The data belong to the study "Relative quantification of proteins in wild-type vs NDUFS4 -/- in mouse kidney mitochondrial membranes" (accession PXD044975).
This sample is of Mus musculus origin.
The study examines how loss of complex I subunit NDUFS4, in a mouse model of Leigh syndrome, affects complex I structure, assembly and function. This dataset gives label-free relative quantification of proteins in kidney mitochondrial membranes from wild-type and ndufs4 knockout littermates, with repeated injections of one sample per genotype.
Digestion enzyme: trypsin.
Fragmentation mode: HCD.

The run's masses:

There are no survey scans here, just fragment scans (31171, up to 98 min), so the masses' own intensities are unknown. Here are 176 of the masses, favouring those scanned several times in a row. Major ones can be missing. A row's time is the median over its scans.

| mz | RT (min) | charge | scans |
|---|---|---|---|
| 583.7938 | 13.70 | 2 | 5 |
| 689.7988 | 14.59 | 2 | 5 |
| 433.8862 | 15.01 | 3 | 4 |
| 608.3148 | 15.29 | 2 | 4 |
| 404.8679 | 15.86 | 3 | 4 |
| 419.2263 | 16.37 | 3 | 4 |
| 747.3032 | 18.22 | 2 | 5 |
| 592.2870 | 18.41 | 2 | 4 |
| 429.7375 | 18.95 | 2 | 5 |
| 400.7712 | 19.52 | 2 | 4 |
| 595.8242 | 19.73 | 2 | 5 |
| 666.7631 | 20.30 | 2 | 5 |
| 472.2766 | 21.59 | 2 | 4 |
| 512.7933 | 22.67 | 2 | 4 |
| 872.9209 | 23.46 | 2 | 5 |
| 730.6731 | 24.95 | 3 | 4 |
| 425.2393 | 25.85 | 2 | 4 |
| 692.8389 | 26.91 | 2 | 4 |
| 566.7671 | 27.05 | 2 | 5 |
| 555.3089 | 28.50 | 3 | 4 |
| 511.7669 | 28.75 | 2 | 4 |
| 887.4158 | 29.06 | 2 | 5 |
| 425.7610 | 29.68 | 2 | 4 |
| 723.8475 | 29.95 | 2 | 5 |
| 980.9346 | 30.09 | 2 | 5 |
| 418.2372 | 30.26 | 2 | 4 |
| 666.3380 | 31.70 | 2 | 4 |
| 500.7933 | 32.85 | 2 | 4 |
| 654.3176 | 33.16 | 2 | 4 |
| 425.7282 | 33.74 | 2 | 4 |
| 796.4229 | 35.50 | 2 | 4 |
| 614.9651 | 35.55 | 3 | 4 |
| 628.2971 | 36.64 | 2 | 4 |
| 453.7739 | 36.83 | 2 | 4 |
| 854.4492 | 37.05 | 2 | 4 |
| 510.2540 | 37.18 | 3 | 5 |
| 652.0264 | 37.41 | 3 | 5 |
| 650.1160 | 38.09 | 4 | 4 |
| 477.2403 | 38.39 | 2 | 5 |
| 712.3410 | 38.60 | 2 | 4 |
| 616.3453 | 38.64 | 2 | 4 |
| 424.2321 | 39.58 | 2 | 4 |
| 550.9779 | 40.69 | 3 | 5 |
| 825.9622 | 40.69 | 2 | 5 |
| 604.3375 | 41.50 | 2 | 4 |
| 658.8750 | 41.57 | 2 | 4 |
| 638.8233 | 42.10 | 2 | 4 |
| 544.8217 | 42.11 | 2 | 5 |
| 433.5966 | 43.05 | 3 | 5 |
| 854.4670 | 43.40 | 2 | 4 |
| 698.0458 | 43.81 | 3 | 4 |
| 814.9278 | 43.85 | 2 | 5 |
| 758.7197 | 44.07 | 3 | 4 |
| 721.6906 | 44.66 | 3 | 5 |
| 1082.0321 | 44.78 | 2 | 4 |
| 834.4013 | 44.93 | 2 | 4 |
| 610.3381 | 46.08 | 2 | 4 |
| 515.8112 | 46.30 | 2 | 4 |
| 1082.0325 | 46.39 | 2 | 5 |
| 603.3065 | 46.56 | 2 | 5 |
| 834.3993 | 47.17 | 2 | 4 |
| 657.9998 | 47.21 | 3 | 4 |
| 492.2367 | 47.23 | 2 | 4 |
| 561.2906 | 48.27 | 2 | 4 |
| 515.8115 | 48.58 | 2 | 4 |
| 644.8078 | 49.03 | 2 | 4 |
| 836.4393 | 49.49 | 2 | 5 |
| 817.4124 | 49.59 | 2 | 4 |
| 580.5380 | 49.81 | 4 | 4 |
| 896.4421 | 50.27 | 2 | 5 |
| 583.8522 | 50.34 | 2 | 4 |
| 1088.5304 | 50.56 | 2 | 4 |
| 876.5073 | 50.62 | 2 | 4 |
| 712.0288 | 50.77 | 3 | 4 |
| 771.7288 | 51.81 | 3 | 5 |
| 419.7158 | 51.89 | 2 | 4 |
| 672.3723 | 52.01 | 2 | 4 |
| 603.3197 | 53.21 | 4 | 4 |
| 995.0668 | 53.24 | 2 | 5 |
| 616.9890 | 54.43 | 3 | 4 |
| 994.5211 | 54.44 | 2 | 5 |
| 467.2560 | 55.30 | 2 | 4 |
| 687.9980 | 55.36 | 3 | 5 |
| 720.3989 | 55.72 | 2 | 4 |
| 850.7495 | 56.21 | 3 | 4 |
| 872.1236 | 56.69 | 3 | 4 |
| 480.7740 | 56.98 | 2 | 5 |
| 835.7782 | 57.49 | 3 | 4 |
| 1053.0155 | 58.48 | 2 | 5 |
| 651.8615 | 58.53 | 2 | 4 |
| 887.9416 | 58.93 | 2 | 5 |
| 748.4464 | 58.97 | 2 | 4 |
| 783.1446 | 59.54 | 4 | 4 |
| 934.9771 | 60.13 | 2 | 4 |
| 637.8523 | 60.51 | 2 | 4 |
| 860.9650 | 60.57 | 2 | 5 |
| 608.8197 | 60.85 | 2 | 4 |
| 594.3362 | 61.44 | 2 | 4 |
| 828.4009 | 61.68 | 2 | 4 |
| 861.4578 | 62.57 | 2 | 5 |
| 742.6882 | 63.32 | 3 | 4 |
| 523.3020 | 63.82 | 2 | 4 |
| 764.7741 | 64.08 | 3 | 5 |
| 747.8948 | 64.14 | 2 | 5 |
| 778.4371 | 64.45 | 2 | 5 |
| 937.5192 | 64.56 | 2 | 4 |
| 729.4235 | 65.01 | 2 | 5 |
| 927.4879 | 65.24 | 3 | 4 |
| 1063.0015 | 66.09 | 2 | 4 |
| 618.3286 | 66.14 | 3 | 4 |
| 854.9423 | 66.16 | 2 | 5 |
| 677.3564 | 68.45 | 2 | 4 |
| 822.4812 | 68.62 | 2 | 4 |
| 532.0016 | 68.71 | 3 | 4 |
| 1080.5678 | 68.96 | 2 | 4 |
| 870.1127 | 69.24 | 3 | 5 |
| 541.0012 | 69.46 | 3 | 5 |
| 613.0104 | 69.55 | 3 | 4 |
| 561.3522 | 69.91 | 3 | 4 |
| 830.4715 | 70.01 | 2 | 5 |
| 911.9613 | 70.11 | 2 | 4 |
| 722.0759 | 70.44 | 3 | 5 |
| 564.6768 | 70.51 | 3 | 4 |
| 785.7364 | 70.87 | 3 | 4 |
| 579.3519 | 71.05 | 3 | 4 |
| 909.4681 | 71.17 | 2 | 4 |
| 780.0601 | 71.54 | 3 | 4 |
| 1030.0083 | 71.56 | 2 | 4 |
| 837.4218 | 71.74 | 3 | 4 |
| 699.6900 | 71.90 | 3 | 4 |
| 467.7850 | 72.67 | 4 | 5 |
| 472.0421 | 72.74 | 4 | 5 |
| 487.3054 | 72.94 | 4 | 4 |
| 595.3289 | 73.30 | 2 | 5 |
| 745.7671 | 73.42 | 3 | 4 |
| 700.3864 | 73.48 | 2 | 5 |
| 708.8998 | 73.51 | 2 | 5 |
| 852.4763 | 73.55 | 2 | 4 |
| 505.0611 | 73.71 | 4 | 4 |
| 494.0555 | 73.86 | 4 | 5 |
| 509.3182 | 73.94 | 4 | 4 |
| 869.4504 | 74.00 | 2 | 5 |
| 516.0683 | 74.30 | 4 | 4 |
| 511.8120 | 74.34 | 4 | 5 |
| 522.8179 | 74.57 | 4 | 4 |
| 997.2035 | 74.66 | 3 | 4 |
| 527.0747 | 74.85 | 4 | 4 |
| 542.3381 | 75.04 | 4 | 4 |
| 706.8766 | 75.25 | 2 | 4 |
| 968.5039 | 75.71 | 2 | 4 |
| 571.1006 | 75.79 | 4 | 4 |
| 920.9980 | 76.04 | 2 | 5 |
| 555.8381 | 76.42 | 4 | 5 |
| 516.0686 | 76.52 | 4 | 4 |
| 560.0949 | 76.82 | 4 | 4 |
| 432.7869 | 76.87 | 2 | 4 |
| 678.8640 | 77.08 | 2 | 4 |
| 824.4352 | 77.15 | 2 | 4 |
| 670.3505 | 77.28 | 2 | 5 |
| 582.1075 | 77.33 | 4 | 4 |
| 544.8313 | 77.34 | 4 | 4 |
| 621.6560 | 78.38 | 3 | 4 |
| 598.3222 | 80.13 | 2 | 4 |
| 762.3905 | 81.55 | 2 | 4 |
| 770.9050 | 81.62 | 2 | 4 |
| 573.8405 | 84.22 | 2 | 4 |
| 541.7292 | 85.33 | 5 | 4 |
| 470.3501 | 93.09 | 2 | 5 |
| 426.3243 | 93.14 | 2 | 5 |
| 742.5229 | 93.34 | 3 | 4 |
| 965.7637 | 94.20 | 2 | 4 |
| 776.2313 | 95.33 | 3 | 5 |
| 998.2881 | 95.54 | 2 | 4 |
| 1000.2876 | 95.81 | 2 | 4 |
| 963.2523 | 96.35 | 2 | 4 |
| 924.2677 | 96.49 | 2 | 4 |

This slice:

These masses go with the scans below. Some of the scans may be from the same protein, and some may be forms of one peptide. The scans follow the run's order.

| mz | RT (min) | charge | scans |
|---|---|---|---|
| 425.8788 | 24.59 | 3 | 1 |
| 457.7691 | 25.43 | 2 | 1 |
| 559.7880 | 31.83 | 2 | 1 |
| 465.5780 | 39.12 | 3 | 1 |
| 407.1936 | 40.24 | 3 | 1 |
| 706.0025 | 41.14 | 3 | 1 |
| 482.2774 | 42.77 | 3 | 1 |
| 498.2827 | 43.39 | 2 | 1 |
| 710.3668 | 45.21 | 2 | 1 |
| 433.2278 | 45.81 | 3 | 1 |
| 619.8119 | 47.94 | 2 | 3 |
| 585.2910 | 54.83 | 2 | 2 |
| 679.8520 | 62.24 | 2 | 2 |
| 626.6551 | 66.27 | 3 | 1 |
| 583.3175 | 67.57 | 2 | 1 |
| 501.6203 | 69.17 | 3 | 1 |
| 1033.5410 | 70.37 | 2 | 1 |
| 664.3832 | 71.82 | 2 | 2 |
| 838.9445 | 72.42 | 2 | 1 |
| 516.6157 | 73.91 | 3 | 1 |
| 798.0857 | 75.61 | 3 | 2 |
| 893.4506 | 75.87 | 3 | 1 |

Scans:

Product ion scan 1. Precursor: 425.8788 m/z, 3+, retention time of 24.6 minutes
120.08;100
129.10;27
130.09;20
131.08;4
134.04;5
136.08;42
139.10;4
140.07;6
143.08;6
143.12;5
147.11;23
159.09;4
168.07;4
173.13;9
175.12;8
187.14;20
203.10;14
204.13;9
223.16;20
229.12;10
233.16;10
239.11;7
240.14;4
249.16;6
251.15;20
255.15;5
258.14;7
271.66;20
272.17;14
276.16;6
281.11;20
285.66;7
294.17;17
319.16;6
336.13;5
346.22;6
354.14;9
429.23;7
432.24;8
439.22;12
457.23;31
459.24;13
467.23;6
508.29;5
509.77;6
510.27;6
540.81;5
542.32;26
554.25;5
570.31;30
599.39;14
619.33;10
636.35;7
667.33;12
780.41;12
Peak annotations: 147.11: y1 +K; 276.16: y2 +E; 439.22: y3 +Y; 554.25: y4 +D; 667.33: y5 +I; 780.41: y6 +L; 459.24: y7(2+) +H; 509.77: y8(2+) +T; 143.08: b2 +AA; 129.10: y1-H2O; 130.09: y1-NH3; 258.14: y2-H2O; 336.13: int. DTH-H2O; 354.14: int. DTH; 467.23: int. DTHL; 136.08: immonium Y; 510.27: y8(2+) M+1
Proposed peptides:
1. AADTHLIDYEK (confidence 0.99)

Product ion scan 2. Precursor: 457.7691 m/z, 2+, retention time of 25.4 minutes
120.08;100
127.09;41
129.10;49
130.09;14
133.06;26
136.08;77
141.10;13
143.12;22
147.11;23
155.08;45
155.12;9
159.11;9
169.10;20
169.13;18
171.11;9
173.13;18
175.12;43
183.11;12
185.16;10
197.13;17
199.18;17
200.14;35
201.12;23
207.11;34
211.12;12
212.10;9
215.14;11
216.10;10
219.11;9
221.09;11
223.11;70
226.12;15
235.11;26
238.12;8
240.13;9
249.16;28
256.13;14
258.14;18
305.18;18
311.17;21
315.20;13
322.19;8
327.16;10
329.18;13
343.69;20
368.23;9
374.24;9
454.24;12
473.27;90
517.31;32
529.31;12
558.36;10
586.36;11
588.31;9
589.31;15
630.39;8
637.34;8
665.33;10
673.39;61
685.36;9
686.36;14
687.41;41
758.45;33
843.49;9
Peak annotations: 147.11: y1 +K; 305.18: y3 +SA; 473.27: y5 +PA; 586.36: y6 +L; 673.39: y7 +S; 843.49: y9 +GI; 329.18: b4; 129.10: y1-H2O; 130.09: y1-NH3; 200.14: y2-H2O; 201.12: y2-NH3; 311.17: b4-H2O
Proposed peptides:
1. AGISLPASAK (confidence 0.99)

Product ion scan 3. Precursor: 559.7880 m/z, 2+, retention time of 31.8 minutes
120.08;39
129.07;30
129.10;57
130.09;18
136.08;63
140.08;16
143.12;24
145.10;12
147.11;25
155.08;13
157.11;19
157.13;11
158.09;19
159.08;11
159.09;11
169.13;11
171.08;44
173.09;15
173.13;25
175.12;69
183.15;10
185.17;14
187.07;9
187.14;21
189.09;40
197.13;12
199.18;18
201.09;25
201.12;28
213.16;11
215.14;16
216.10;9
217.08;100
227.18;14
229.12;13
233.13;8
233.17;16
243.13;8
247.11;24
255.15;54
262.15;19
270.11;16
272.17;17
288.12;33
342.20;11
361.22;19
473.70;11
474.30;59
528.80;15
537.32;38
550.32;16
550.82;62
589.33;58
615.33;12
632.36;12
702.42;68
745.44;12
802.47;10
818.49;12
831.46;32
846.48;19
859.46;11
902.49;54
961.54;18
Peak annotations: 175.12: y1 +R; 262.15: y2 +S; 361.22: y3 +V; 474.30: y4 +L; 589.33: y5 +D; 702.42: y6 +L; 831.46: y7 +E; 902.49: y8 +A; 217.08: b2 +TD; 288.12: b3 +A; 157.11: y1-H2O; 158.09: y1-NH3; 270.11: b3-H2O; 189.09: a2; 342.20: int. LDL
Proposed peptides:
1. TDAELDLVSR (confidence 0.99)

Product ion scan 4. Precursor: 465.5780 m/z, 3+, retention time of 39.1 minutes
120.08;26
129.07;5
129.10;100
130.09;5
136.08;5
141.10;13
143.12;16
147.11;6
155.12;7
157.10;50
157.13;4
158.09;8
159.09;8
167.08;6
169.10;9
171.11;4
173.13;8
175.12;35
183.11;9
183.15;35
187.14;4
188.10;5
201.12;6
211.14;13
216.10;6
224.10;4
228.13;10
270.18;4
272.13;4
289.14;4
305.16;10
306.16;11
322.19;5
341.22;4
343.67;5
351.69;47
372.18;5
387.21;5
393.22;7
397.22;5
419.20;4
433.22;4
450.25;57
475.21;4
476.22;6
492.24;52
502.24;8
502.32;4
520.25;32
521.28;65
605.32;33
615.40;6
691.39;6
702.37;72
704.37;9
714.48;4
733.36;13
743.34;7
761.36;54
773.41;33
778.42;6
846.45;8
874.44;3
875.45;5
Peak annotations: 175.12: y1 +R; 322.19: y2 +F; 393.22: y3 +A; 450.25: y4 +G; 521.28: y5 +A; 691.39: y7 +GI; 778.42: y8 +S; 272.13: b2 +RD; 419.20: b3 +F; 520.25: b4 +T; 761.36: b7 +PSG; 874.44: b8 +I; 158.09: y1-NH3; 305.16: y2-NH3; 433.22: y4-NH3; 502.24: b4-H2O; 343.67: b6-H2O(2+); 743.34: b7-H2O; 372.18: b7-H2O(2+); 733.36: a7; 846.45: a8; 120.08: immonium F
Proposed peptides:
1. RDFTPSGIAGAFR (confidence 0.99)

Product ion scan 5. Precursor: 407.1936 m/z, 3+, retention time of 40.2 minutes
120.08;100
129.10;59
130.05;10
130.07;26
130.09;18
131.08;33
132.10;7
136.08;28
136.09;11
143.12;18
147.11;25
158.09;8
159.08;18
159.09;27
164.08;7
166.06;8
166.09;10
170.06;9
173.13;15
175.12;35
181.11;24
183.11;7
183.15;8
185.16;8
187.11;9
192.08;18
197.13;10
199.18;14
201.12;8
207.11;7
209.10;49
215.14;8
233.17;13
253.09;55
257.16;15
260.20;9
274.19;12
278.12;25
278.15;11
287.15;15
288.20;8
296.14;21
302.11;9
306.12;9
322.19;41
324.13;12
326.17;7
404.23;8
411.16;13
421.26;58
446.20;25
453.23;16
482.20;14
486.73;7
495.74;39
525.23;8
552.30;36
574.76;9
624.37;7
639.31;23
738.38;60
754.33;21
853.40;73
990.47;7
Peak annotations: 274.19: y2 +RV; 421.26: y3 +F; 552.30: y4 +M; 738.38: y5 +W; 853.40: y6 +D; 990.47: y7 +H; 495.74: y7(2+); 574.76: y9(2+) +SA; 159.08: b2 +AS; 482.20: b5 +AHD; 257.16: y2-NH3; 404.23: y3-NH3; 486.73: y7-H2O(2+); 131.08: a2; 278.12: int. SAH-H2O; 296.14: int. SAH; 324.13: int. AHD; 411.16: int. SAHD; 120.08: immonium F; 159.09: immonium W
Proposed peptides:
1. ASAHDWMFRV (confidence 0.99)

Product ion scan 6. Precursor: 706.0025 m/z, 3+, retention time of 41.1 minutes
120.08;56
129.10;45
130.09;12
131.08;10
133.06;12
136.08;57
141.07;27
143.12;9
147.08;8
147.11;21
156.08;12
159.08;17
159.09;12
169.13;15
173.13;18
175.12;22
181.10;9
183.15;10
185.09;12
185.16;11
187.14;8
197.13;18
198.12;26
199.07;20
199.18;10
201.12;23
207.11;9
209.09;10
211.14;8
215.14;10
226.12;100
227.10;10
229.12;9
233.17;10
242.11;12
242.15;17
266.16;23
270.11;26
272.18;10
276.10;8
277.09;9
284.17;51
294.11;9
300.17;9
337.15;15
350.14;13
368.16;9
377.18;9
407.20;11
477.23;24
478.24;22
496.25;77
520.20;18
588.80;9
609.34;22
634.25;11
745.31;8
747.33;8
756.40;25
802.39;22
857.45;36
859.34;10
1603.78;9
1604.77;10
Peak annotations: 147.11: y1 +K; 284.17: y2 +H; 496.25: y4 +PD; 609.34: y5 +L; 756.40: y6 +F; 857.45: y7 +T; 1603.78: y14; 802.39: y14(2+); 159.08: b2 +AS; 129.10: y1-H2O; 130.09: y1-NH3; 266.16: y2-H2O; 478.24: y4-H2O; 141.07: b2-H2O; 270.11: b3-H2O; 131.08: a2; 183.15: int. LP-CO; 185.09: int. PS; 187.14: int. LT-CO; 197.13: int. LT-H2O; 198.12: int. PQ-CO; 209.09: int. EP-H2O; 211.14: int. LP; 215.14: int. LT; 226.12: int. PQ; 227.10: int. EP; 242.11: int. PSG; 520.20: int. PSGYD; 634.25: int. PSGYDN; 120.08: immonium F; 136.08: immonium Y; 1604.77: y14 M+1
Proposed peptides:
1. ASEPQPSGYDNLTFLPDHK (confidence 0.90)

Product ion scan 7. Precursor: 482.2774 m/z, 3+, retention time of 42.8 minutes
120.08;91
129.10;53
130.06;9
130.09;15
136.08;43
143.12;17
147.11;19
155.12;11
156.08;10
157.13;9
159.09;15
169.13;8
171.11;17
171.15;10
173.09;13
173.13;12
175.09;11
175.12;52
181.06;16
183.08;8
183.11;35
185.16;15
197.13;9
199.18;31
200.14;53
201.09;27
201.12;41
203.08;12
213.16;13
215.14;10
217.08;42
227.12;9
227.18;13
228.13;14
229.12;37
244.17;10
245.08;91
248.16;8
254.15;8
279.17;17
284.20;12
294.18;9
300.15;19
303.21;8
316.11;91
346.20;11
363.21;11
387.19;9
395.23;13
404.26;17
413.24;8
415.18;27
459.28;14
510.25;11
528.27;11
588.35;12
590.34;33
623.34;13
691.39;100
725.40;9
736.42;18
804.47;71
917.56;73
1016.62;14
Peak annotations: 175.12: y1 +R; 303.21: y2 +K; 404.26: y3 +T; 590.34: y4 +W; 691.39: y5 +T; 346.20: y5(2+); 804.47: y6 +I; 917.56: y7 +L; 459.28: y7(2+); 1016.62: y8 +V; 229.12: b2 +ID; 528.27: b5 +EAV; 510.25: b5-H2O; 623.34: b6-H2O; 736.42: b7-H2O; 201.12: a2; 284.20: int. AVL; 300.15: int. EAV; 316.11: int. DEA; 413.24: int. EAVL; 415.18: int. DEAV; 159.09: immonium W
Proposed peptides:
1. IDEAVLITWTKR (confidence 0.99)

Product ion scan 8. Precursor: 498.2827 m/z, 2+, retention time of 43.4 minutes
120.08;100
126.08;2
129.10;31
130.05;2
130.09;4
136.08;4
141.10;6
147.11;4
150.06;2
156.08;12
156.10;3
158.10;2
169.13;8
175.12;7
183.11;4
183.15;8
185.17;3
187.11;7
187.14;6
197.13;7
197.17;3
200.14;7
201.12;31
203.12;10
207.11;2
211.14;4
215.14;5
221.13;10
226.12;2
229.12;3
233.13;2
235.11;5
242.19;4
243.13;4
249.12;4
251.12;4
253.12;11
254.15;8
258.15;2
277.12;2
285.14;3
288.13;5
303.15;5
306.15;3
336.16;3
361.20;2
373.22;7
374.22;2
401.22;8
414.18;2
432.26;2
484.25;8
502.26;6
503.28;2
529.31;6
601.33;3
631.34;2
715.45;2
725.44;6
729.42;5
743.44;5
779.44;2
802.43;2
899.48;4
Peak annotations: 253.12: y2 +FS; 242.19: b2 +KL; 743.44: b7; 235.11: y2-H2O; 336.16: y3-H2O; 211.14: b4-NH3(2+); 725.44: b7-H2O; 715.45: a7; 254.15: int. PVG; 288.13: int. GFT-H2O; 306.15: int. GFT; 401.22: int. PVGF; 502.26: int. PVGFT; 120.08: immonium F
Proposed peptides:
1. KLPVGFTFS (confidence 0.30)

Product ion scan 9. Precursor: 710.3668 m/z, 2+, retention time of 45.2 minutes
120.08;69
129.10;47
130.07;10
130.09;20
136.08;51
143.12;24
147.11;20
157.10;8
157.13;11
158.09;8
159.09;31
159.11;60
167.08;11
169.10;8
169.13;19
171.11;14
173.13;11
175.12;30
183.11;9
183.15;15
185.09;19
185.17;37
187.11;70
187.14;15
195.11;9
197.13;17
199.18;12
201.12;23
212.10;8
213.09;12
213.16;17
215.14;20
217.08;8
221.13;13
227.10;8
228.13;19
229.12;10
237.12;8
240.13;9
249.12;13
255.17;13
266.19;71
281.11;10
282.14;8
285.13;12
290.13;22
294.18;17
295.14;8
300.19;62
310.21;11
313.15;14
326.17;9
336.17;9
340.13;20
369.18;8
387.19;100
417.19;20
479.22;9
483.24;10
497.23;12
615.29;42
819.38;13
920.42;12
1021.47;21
Peak annotations: 417.19: y3 +HFN; 615.29: y5 +PT; 819.38: y7 +GF; 920.42: y8 +T; 1021.47: y9 +T; 187.11: b2 +SV; 300.19: b3 +L; 169.10: b2-H2O; 159.11: a2; 336.17: int. PTH; 483.24: int. FPTH; 120.08: immonium F
Proposed peptides:
1. SVLVTTGFPTHFN (confidence 0.99)

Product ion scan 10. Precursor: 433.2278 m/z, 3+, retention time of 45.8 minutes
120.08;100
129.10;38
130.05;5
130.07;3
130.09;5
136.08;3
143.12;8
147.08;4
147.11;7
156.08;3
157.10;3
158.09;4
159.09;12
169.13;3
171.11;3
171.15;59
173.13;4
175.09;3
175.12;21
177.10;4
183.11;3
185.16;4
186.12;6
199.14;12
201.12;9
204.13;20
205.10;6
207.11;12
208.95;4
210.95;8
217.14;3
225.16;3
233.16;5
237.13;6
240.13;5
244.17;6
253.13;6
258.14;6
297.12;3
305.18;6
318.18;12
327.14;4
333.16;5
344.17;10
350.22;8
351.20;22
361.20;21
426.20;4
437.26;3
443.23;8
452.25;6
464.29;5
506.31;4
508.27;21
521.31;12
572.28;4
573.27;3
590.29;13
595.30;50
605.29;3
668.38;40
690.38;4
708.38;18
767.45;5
Peak annotations: 175.12: y1 +R; 361.20: y2 +W; 508.27: y3 +F; 595.30: y4 +S; 708.38: y5 +L; 258.14: b2 +KE; 443.23: b4 +QG; 590.29: b5 +F; 158.09: y1-NH3; 344.17: y2-NH3; 690.38: y5-H2O; 240.13: b2-H2O; 426.20: b4-NH3; 572.28: b5-H2O; 173.13: int. LS-CO; 177.10: int. GF-CO; 183.11: int. LS-H2O; 201.12: int. LS; 205.10: int. GF; 318.18: int. GFL; 333.16: int. QGF; 120.08: immonium F; 159.09: immonium W
Proposed peptides:
1. KEQGFLSFWR (confidence 0.99)

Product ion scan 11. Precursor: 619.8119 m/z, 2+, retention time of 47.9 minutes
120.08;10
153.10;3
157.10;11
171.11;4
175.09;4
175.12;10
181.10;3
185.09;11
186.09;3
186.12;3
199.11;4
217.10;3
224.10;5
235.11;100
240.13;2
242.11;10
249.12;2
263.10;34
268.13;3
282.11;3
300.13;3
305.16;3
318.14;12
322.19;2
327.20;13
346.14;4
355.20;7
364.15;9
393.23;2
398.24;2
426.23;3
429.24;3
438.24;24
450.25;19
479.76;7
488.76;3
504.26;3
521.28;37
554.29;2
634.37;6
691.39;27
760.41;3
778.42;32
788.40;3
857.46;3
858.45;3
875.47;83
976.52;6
Relative to scan 4, the neutral mass is about 156.10 Da lighter. Recurring here: that scan's y1, y2, y3, y4, y5, y7 and y8. Shifted by that mass: that scan's b3 to 263.10 (b2 here), b4 to 364.15 (b3 here).
Peak annotations: 175.12: y1 +R; 322.19: y2 +F; 393.23: y3 +A; 450.25: y4 +G; 521.28: y5 +A; 634.37: y6 +I; 691.39: y7 +G; 778.42: y8 +S; 875.47: y9 +P; 438.24: y9(2+); 976.52: y10 +T; 488.76: y10(2+); 263.10: b2 +DF; 364.15: b3 +T; 305.16: y2-NH3; 504.26: y5-NH3; 760.41: y8-H2O; 857.46: y9-H2O; 858.45: y9-NH3; 429.24: y9-H2O(2+); 479.76: y10-H2O(2+); 346.14: b3-H2O; 235.11: a2; 157.10: int. PS-CO; 171.11: int. GI; 181.10: int. TP-H2O; 185.09: int. PS; 199.11: int. TP; 224.10: int. PSG-H2O; 242.11: int. PSG; 249.12: int. FT; 355.20: int. PSGI; 426.23: int. PSGIA; 120.08: immonium F
Proposed peptides:
1. DFTPSGIAGAFR (confidence 0.99)

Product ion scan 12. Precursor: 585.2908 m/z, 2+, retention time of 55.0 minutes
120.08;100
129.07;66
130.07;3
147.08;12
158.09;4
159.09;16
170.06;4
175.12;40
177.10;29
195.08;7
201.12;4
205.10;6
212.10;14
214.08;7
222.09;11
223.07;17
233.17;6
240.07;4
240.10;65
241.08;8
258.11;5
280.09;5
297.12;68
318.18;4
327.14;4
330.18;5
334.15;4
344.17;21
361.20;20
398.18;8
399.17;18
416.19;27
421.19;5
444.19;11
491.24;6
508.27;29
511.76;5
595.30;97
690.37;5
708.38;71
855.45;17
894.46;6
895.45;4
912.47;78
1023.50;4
Compared with scan 10, the neutral mass is about 128.09 Da lighter. The peaks in common include that scan's y1, y2, y3, y4 and y5.
Peak annotations: 175.12: y1 +R; 361.20: y2 +W; 508.27: y3 +F; 595.30: y4 +S; 708.38: y5 +L; 855.45: y6 +F; 912.47: y7 +G; 258.11: b2 +EQ; 158.09: y1-NH3; 344.17: y2-NH3; 491.24: y3-NH3; 690.37: y5-H2O; 894.46: y7-H2O; 1023.50: y8-NH3; 511.76: y8-H2O(2+); 240.10: b2-H2O; 241.08: b2-NH3; 297.12: b3-H2O; 444.19: b4-H2O; 177.10: int. GF-CO; 201.12: int. LS; 205.10: int. GF; 318.18: int. GFL; 334.15: int. FW; 421.19: int. SFW; 120.08: immonium F; 159.09: immonium W
Proposed peptides:
1. EQGFLSFWR (confidence 0.99)

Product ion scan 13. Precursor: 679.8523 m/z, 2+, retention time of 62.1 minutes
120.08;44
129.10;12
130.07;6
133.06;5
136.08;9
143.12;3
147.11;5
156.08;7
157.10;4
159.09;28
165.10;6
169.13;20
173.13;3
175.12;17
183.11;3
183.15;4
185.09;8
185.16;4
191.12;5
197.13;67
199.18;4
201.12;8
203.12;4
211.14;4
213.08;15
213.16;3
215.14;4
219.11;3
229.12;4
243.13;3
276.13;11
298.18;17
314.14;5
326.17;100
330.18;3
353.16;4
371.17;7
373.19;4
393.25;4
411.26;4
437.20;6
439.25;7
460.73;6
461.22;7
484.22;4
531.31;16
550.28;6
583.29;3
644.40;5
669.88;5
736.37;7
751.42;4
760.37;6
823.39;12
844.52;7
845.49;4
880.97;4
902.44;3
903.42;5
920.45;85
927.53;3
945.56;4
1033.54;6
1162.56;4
Peak annotations: 175.12: y1 +R; 437.20: y3 +MM; 550.28: y4 +I; 736.37: y5 +W; 823.39: y6 +S; 920.45: y7 +P; 460.73: y7(2+); 1033.54: y8 +L; 197.13: b2 +(+26)-LG; 326.17: b3 +E; 439.25: b4 +L; 902.44: y7-H2O; 903.42: y7-NH3; 169.13: a2; 298.18: a3; 411.26: a4; 157.10: int. PS-CO; 183.15: int. LP-CO; 185.09: int. PS; 211.14: int. LP; 215.14: int. EL-CO; 243.13: int. EL; 353.16: int. PSW-H2O; 371.17: int. PSW; 159.09: immonium W
Proposed peptides:
1. (+26)-LGELPSWIMMR (confidence 0.85)

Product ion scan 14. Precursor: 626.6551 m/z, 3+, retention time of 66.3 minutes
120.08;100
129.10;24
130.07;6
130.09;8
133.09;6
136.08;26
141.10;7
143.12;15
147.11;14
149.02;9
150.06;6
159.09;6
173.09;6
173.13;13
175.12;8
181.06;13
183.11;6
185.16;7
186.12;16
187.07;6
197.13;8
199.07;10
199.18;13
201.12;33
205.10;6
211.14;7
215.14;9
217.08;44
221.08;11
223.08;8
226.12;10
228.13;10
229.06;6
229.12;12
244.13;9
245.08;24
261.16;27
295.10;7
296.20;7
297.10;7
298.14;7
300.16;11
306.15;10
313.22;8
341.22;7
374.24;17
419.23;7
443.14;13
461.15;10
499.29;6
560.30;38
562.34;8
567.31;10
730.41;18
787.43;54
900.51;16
Peak annotations: 147.11: y1 +K; 261.16: y2 +N; 374.24: y3 +L; 560.30: y5 +GE; 730.41: y7 +GI; 787.43: y8 +G; 900.51: y9 +L; 245.08: b2 +DE; 461.15: b4 +DT; 129.10: y1-H2O; 130.09: y1-NH3; 244.13: y2-NH3; 443.14: b4-H2O; 217.08: a2; 173.13: int. TV-CO; 183.11: int. TV-H2O; 187.07: int. GE; 201.12: int. TV; 205.10: int. GF; 228.13: int. LN; 300.16: int. IGE; 306.15: int. TGF; 341.22: int. LLGG; 419.23: int. TGFL; 120.08: immonium F
Proposed peptides:
1. DEDTVTGFLLGGIGELNK (confidence 0.99)

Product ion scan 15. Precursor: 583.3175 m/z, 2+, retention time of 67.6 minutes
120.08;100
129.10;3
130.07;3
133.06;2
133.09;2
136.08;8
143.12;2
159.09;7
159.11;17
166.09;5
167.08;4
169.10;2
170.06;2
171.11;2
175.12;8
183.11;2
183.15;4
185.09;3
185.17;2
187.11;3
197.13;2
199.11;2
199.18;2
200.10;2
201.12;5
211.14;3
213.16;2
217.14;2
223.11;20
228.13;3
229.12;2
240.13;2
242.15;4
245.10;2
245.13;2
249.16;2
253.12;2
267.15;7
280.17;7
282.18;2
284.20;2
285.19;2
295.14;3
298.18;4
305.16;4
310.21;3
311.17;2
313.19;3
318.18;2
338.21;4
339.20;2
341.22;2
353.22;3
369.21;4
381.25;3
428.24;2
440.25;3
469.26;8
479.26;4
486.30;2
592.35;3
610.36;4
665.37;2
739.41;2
Peak annotations: none made
Proposed peptides: none found

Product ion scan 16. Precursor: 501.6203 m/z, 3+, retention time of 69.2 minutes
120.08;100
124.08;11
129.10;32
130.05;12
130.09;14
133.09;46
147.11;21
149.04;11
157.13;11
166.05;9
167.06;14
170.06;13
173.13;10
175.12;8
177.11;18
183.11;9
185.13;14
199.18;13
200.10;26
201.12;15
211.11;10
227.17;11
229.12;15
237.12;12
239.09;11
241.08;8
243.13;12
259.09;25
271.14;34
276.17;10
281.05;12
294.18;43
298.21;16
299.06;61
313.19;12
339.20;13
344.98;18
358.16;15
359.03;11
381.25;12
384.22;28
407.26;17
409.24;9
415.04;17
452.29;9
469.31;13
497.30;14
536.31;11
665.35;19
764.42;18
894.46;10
Peak annotations: 147.11: y1 +K; 294.18: y2 +F; 407.26: y3 +I; 536.31: y4 +E; 665.35: y5 +E; 764.42: y6 +V; 200.10: b2 +AQ; 271.14: b3 +A; 384.22: b4 +L; 497.30: b5 +L; 129.10: y1-H2O; 130.09: y1-NH3; 276.17: y2-H2O; 469.31: a5; 298.21: int. ALL; 313.19: int. QAL; 358.16: int. EVE; 120.08: immonium F
Proposed peptides:
1. AQALLLEVEEIFK (confidence 0.99)

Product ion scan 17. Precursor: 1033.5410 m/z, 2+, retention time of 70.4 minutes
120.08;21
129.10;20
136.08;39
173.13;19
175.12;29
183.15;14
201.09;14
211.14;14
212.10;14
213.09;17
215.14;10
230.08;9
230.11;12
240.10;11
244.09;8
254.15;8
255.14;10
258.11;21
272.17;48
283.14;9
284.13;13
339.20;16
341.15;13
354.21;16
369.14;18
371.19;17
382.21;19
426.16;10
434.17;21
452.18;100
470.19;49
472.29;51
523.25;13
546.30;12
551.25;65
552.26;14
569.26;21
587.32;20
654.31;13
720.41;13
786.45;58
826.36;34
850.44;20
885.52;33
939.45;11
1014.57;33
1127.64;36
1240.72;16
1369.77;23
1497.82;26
Peak annotations: 175.12: y1 +R; 272.17: y2 +P; 472.29: y4 +SI; 587.32: y5 +D; 786.45: y7 +AK; 885.52: y8 +V; 1014.57: y9 +E; 1127.64: y10 +L; 1240.72: y11 +L; 1369.77: y12 +E; 1497.82: y13 +Q; 240.10: b3 +(pyro)-QGA; 369.14: b4 +E; 470.19: b5 +T; 569.26: b6 +V; 826.36: b8 +QE; 939.45: b9 +L; 255.14: y2-NH3; 452.18: b5-H2O; 551.25: b6-H2O; 212.10: a3; 341.15: a4; 183.15: int. IP-CO; 201.09: int. AE; 211.14: int. IP; 230.11: int. QE-CO; 258.11: int. QE; 371.19: int. QEL
Proposed peptides:
1. (pyro)-QGAETVQELLEVAKDSIPR (confidence 0.99)

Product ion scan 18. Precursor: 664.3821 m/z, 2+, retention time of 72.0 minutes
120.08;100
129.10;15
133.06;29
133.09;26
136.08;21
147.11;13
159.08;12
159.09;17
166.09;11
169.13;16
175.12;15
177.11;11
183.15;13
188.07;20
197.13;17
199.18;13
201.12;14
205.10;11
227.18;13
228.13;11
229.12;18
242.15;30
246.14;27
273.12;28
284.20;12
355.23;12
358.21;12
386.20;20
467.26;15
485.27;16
Peak annotations: 133.06: y1 +N; 246.14: y2 +L; 159.08: b2 +SA; 273.12: b3 +N; 386.20: b4 +L; 485.27: b5 +V; 228.13: y2-H2O; 229.12: y2-NH3; 467.26: b5-H2O; 358.21: a4; 242.15: int. VAA; 284.20: int. LVA; 355.23: int. LVAA
Proposed peptides:
1. SANLVAATLGAILN (confidence 0.90)

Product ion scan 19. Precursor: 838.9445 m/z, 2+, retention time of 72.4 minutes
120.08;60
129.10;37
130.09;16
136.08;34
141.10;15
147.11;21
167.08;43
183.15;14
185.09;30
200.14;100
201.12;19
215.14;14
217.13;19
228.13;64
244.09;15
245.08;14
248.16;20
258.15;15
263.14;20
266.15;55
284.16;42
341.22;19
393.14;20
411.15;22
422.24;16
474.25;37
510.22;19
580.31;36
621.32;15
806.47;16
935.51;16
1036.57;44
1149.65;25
Peak annotations: 147.11: y1 +K; 422.24: y3 +FQ; 580.31: y5 +SA; 806.47: y7 +IL; 935.51: y8 +E; 1036.57: y9 +T; 1149.65: y10 +I; 245.08: b2 +ED; 129.10: y1-H2O; 130.09: y1-NH3; 258.15: y2-NH3; 411.15: b4-H2O; 510.22: b5-H2O; 266.15: int. PSV-H2O; 284.16: int. PSV; 120.08: immonium F
Proposed peptides:
1. EDPSVITEILSAFQK (confidence 0.99)

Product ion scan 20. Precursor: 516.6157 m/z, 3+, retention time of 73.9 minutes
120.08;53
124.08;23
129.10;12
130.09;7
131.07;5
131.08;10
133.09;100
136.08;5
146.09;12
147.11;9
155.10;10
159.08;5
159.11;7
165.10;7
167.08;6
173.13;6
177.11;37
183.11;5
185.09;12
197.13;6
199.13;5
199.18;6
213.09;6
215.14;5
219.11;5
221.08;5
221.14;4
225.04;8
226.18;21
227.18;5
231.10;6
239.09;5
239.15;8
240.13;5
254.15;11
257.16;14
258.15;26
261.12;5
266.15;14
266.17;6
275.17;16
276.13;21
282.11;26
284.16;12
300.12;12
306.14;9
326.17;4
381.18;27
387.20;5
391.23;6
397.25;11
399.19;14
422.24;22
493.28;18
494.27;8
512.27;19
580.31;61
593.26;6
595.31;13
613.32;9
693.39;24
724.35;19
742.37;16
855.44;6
Relative to scan 19, this peptide measures about 129.05 Da lighter. Recurring here: scan 19's y1, y3 and y5.
Peak annotations: 147.11: y1 +K; 275.17: y2 +Q; 422.24: y3 +F; 493.28: y4 +A; 580.31: y5 +S; 693.39: y6 +L; 213.09: b2 +DP; 300.12: b3 +S; 399.19: b4 +V; 512.27: b5 +I; 613.32: b6 +T; 742.37: b7 +E; 855.44: b8 +I; 129.10: y1-H2O; 130.09: y1-NH3; 257.16: y2-H2O; 258.15: y2-NH3; 282.11: b3-H2O; 381.18: b4-H2O; 595.31: b6-H2O; 724.35: b7-H2O; 185.09: a2; 131.08: int. SA-CO; 159.08: int. SA; 197.13: int. IT-H2O; 215.14: int. IT; 219.11: int. AF; 231.10: int. TE; 266.15: int. PSV-H2O; 276.13: int. FQ; 284.16: int. PSV; 306.14: int. SAF; 397.25: int. PSVI; 120.08: immonium F
Proposed peptides:
1. DPSVITEILSAFQK (confidence 0.99)

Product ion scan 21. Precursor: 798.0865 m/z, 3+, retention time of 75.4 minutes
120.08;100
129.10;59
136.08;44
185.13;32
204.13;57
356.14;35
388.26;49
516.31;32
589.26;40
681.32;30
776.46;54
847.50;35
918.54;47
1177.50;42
Peak annotations: 204.13: y2 +GK; 388.26: y4 +AL; 516.31: y5 +Q; 776.46: y7 +FL; 847.50: y8 +A; 918.54: y9 +A; 1177.50: b12; 129.10: y1-H2O; 185.13: int. AI; 356.14: int. PEE; 120.08: immonium F
Proposed peptides:
1. EPPEETDGPPGAIALAAFLQALGK (confidence 0.90)

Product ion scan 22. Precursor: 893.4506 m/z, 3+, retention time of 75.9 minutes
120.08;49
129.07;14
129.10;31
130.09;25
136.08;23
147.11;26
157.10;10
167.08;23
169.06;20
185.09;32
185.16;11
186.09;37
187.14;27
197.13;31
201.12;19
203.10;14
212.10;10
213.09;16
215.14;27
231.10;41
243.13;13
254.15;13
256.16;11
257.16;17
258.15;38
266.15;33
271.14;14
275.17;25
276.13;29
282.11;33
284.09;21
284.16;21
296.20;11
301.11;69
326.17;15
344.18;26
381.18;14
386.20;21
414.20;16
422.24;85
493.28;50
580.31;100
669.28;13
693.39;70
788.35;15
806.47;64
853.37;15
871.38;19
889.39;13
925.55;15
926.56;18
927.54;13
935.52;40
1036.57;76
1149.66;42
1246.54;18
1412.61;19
Compared with scan 19, this peptide measures about 1001.46 Da heavier. The peaks in common include scan 19's y1, y3, y5, y7, y8, y9 and y10. Moved by the same mass: scan 19's b2 to 1246.54 (b12 here).
Peak annotations: 147.11: y1 +K; 275.17: y2 +Q; 422.24: y3 +F; 493.28: y4 +A; 580.31: y5 +S; 693.39: y6 +L; 806.47: y7 +I; 935.52: y8 +E; 1036.57: y9 +T; 1149.66: y10 +I; 186.09: b2 +GQ; 301.11: b3 +D; 414.20: b4 +L; 788.35: b8; 889.39: b9 +T; 1246.54: b12 +LED; 129.10: y1-H2O; 130.09: y1-NH3; 257.16: y2-H2O; 258.15: y2-NH3; 169.06: b2-NH3; 284.09: b3-NH3; 669.28: b7-H2O; 871.38: b9-H2O; 1412.61: b14-H2O; 386.20: a4; 157.10: int. PS-CO; 167.08: int. PS-H2O; 185.09: int. PS; 187.14: int. TL-CO; 197.13: int. TL-H2O; 201.12: int. LS; 203.10: int. TT; 213.09: int. DP; 215.14: int. TL; 231.10: int. TE; 243.13: int. LE; 266.15: int. PSV-H2O; 276.13: int. FQ; 284.16: int. PSV; 326.17: int. TLE-H2O; 344.18: int. TLE; 120.08: immonium F
Proposed peptides:
1. GQDLGDTTTLEDPSVITEILSAFQK (confidence 0.99)

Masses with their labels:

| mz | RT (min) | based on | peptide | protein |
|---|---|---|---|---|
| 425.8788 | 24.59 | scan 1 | AADTHLIDYEK | Entpd5 |
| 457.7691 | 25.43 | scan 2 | AGISLPASAK | Slc3a2 |
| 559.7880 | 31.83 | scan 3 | TDAELDLVSR | Mthfd1 |
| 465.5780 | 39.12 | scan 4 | RDFTPSGIAGAFR | Atp5mf |
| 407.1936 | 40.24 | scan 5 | ASAHDWMFRV | Bcat2 |
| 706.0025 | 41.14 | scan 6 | ASEPQPSGYDNLTFLPDHK | Cdhr5 |
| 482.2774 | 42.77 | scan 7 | IDEAVLITWTKR | Hk1 |
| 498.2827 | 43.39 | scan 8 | KLPVGFTFS (only a guess) | Hk1, if the peptide is right |
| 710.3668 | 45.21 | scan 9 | SVLVTTGFPTHFN | Dglucy |
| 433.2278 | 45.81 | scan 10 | KEQGFLSFWR | Slc25a4 |
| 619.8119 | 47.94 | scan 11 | DFTPSGIAGAFR | Atp5mf |
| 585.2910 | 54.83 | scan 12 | EQGFLSFWR | Slc25a4 |
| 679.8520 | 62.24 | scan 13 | (+26)-LGELPSWIMMR | Atp5mf |
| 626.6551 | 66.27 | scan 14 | DEDTVTGFLLGGIGELNK | Atp6v1f |
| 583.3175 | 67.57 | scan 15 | unknown | - |
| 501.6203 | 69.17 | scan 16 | AQALLLEVEEIFK | Entpd5 |
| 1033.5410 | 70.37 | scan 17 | (pyro)-QGAETVQELLEVAKDSIPR | Entpd5 |
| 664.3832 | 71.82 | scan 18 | SANLVAATLGAILN | Hk1 |
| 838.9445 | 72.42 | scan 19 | EDPSVITEILSAFQK | Acss1 |
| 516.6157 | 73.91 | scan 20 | DPSVITEILSAFQK | Acss1 |
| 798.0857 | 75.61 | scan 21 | EPPEETDGPPGAIALAAFLQALGK | Dglucy |
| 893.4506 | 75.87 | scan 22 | GQDLGDTTTLEDPSVITEILSAFQK | Acss1 |

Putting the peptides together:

- Scans 1, 16 and 17: 3 peptides of Ectonucleoside triphosphate diphosphohydrolase 5 (Entpd5, Q9WUZ9). These scans cover residues 98-116, 140-152 and 335-345 of its 427 residues.
- Scans 4, 11 and 13: 3 peptides of ATP synthase F(0) complex subunit f, mitochondrial (Atp5mf, P56135). These scans cover residues 17-39 of its 88 residues.
- Scans 7 and 18: 2 peptides of Hexokinase-1 (Hk1, P17710). These scans cover residues 219-230 and 438-451 of its 974 residues. Scan 8 may belong here too.
- Scans 9 and 21: 2 peptides of D-glutamate cyclase, mitochondrial (Dglucy, Q8BH86). These scans cover residues 333-345 and 347-370 of its 617 residues.
- Scans 10 and 12: 2 peptides of ADP/ATP translocase 1 (Slc25a4, P48962). These scans cover residues 63-72 of its 298 residues.
- Scans 19, 20 and 22: 3 peptides of Acetyl-coenzyme A synthetase 2-like, mitochondrial (Acss1, Q99NB1). These scans cover residues 649-673 of its 682 residues.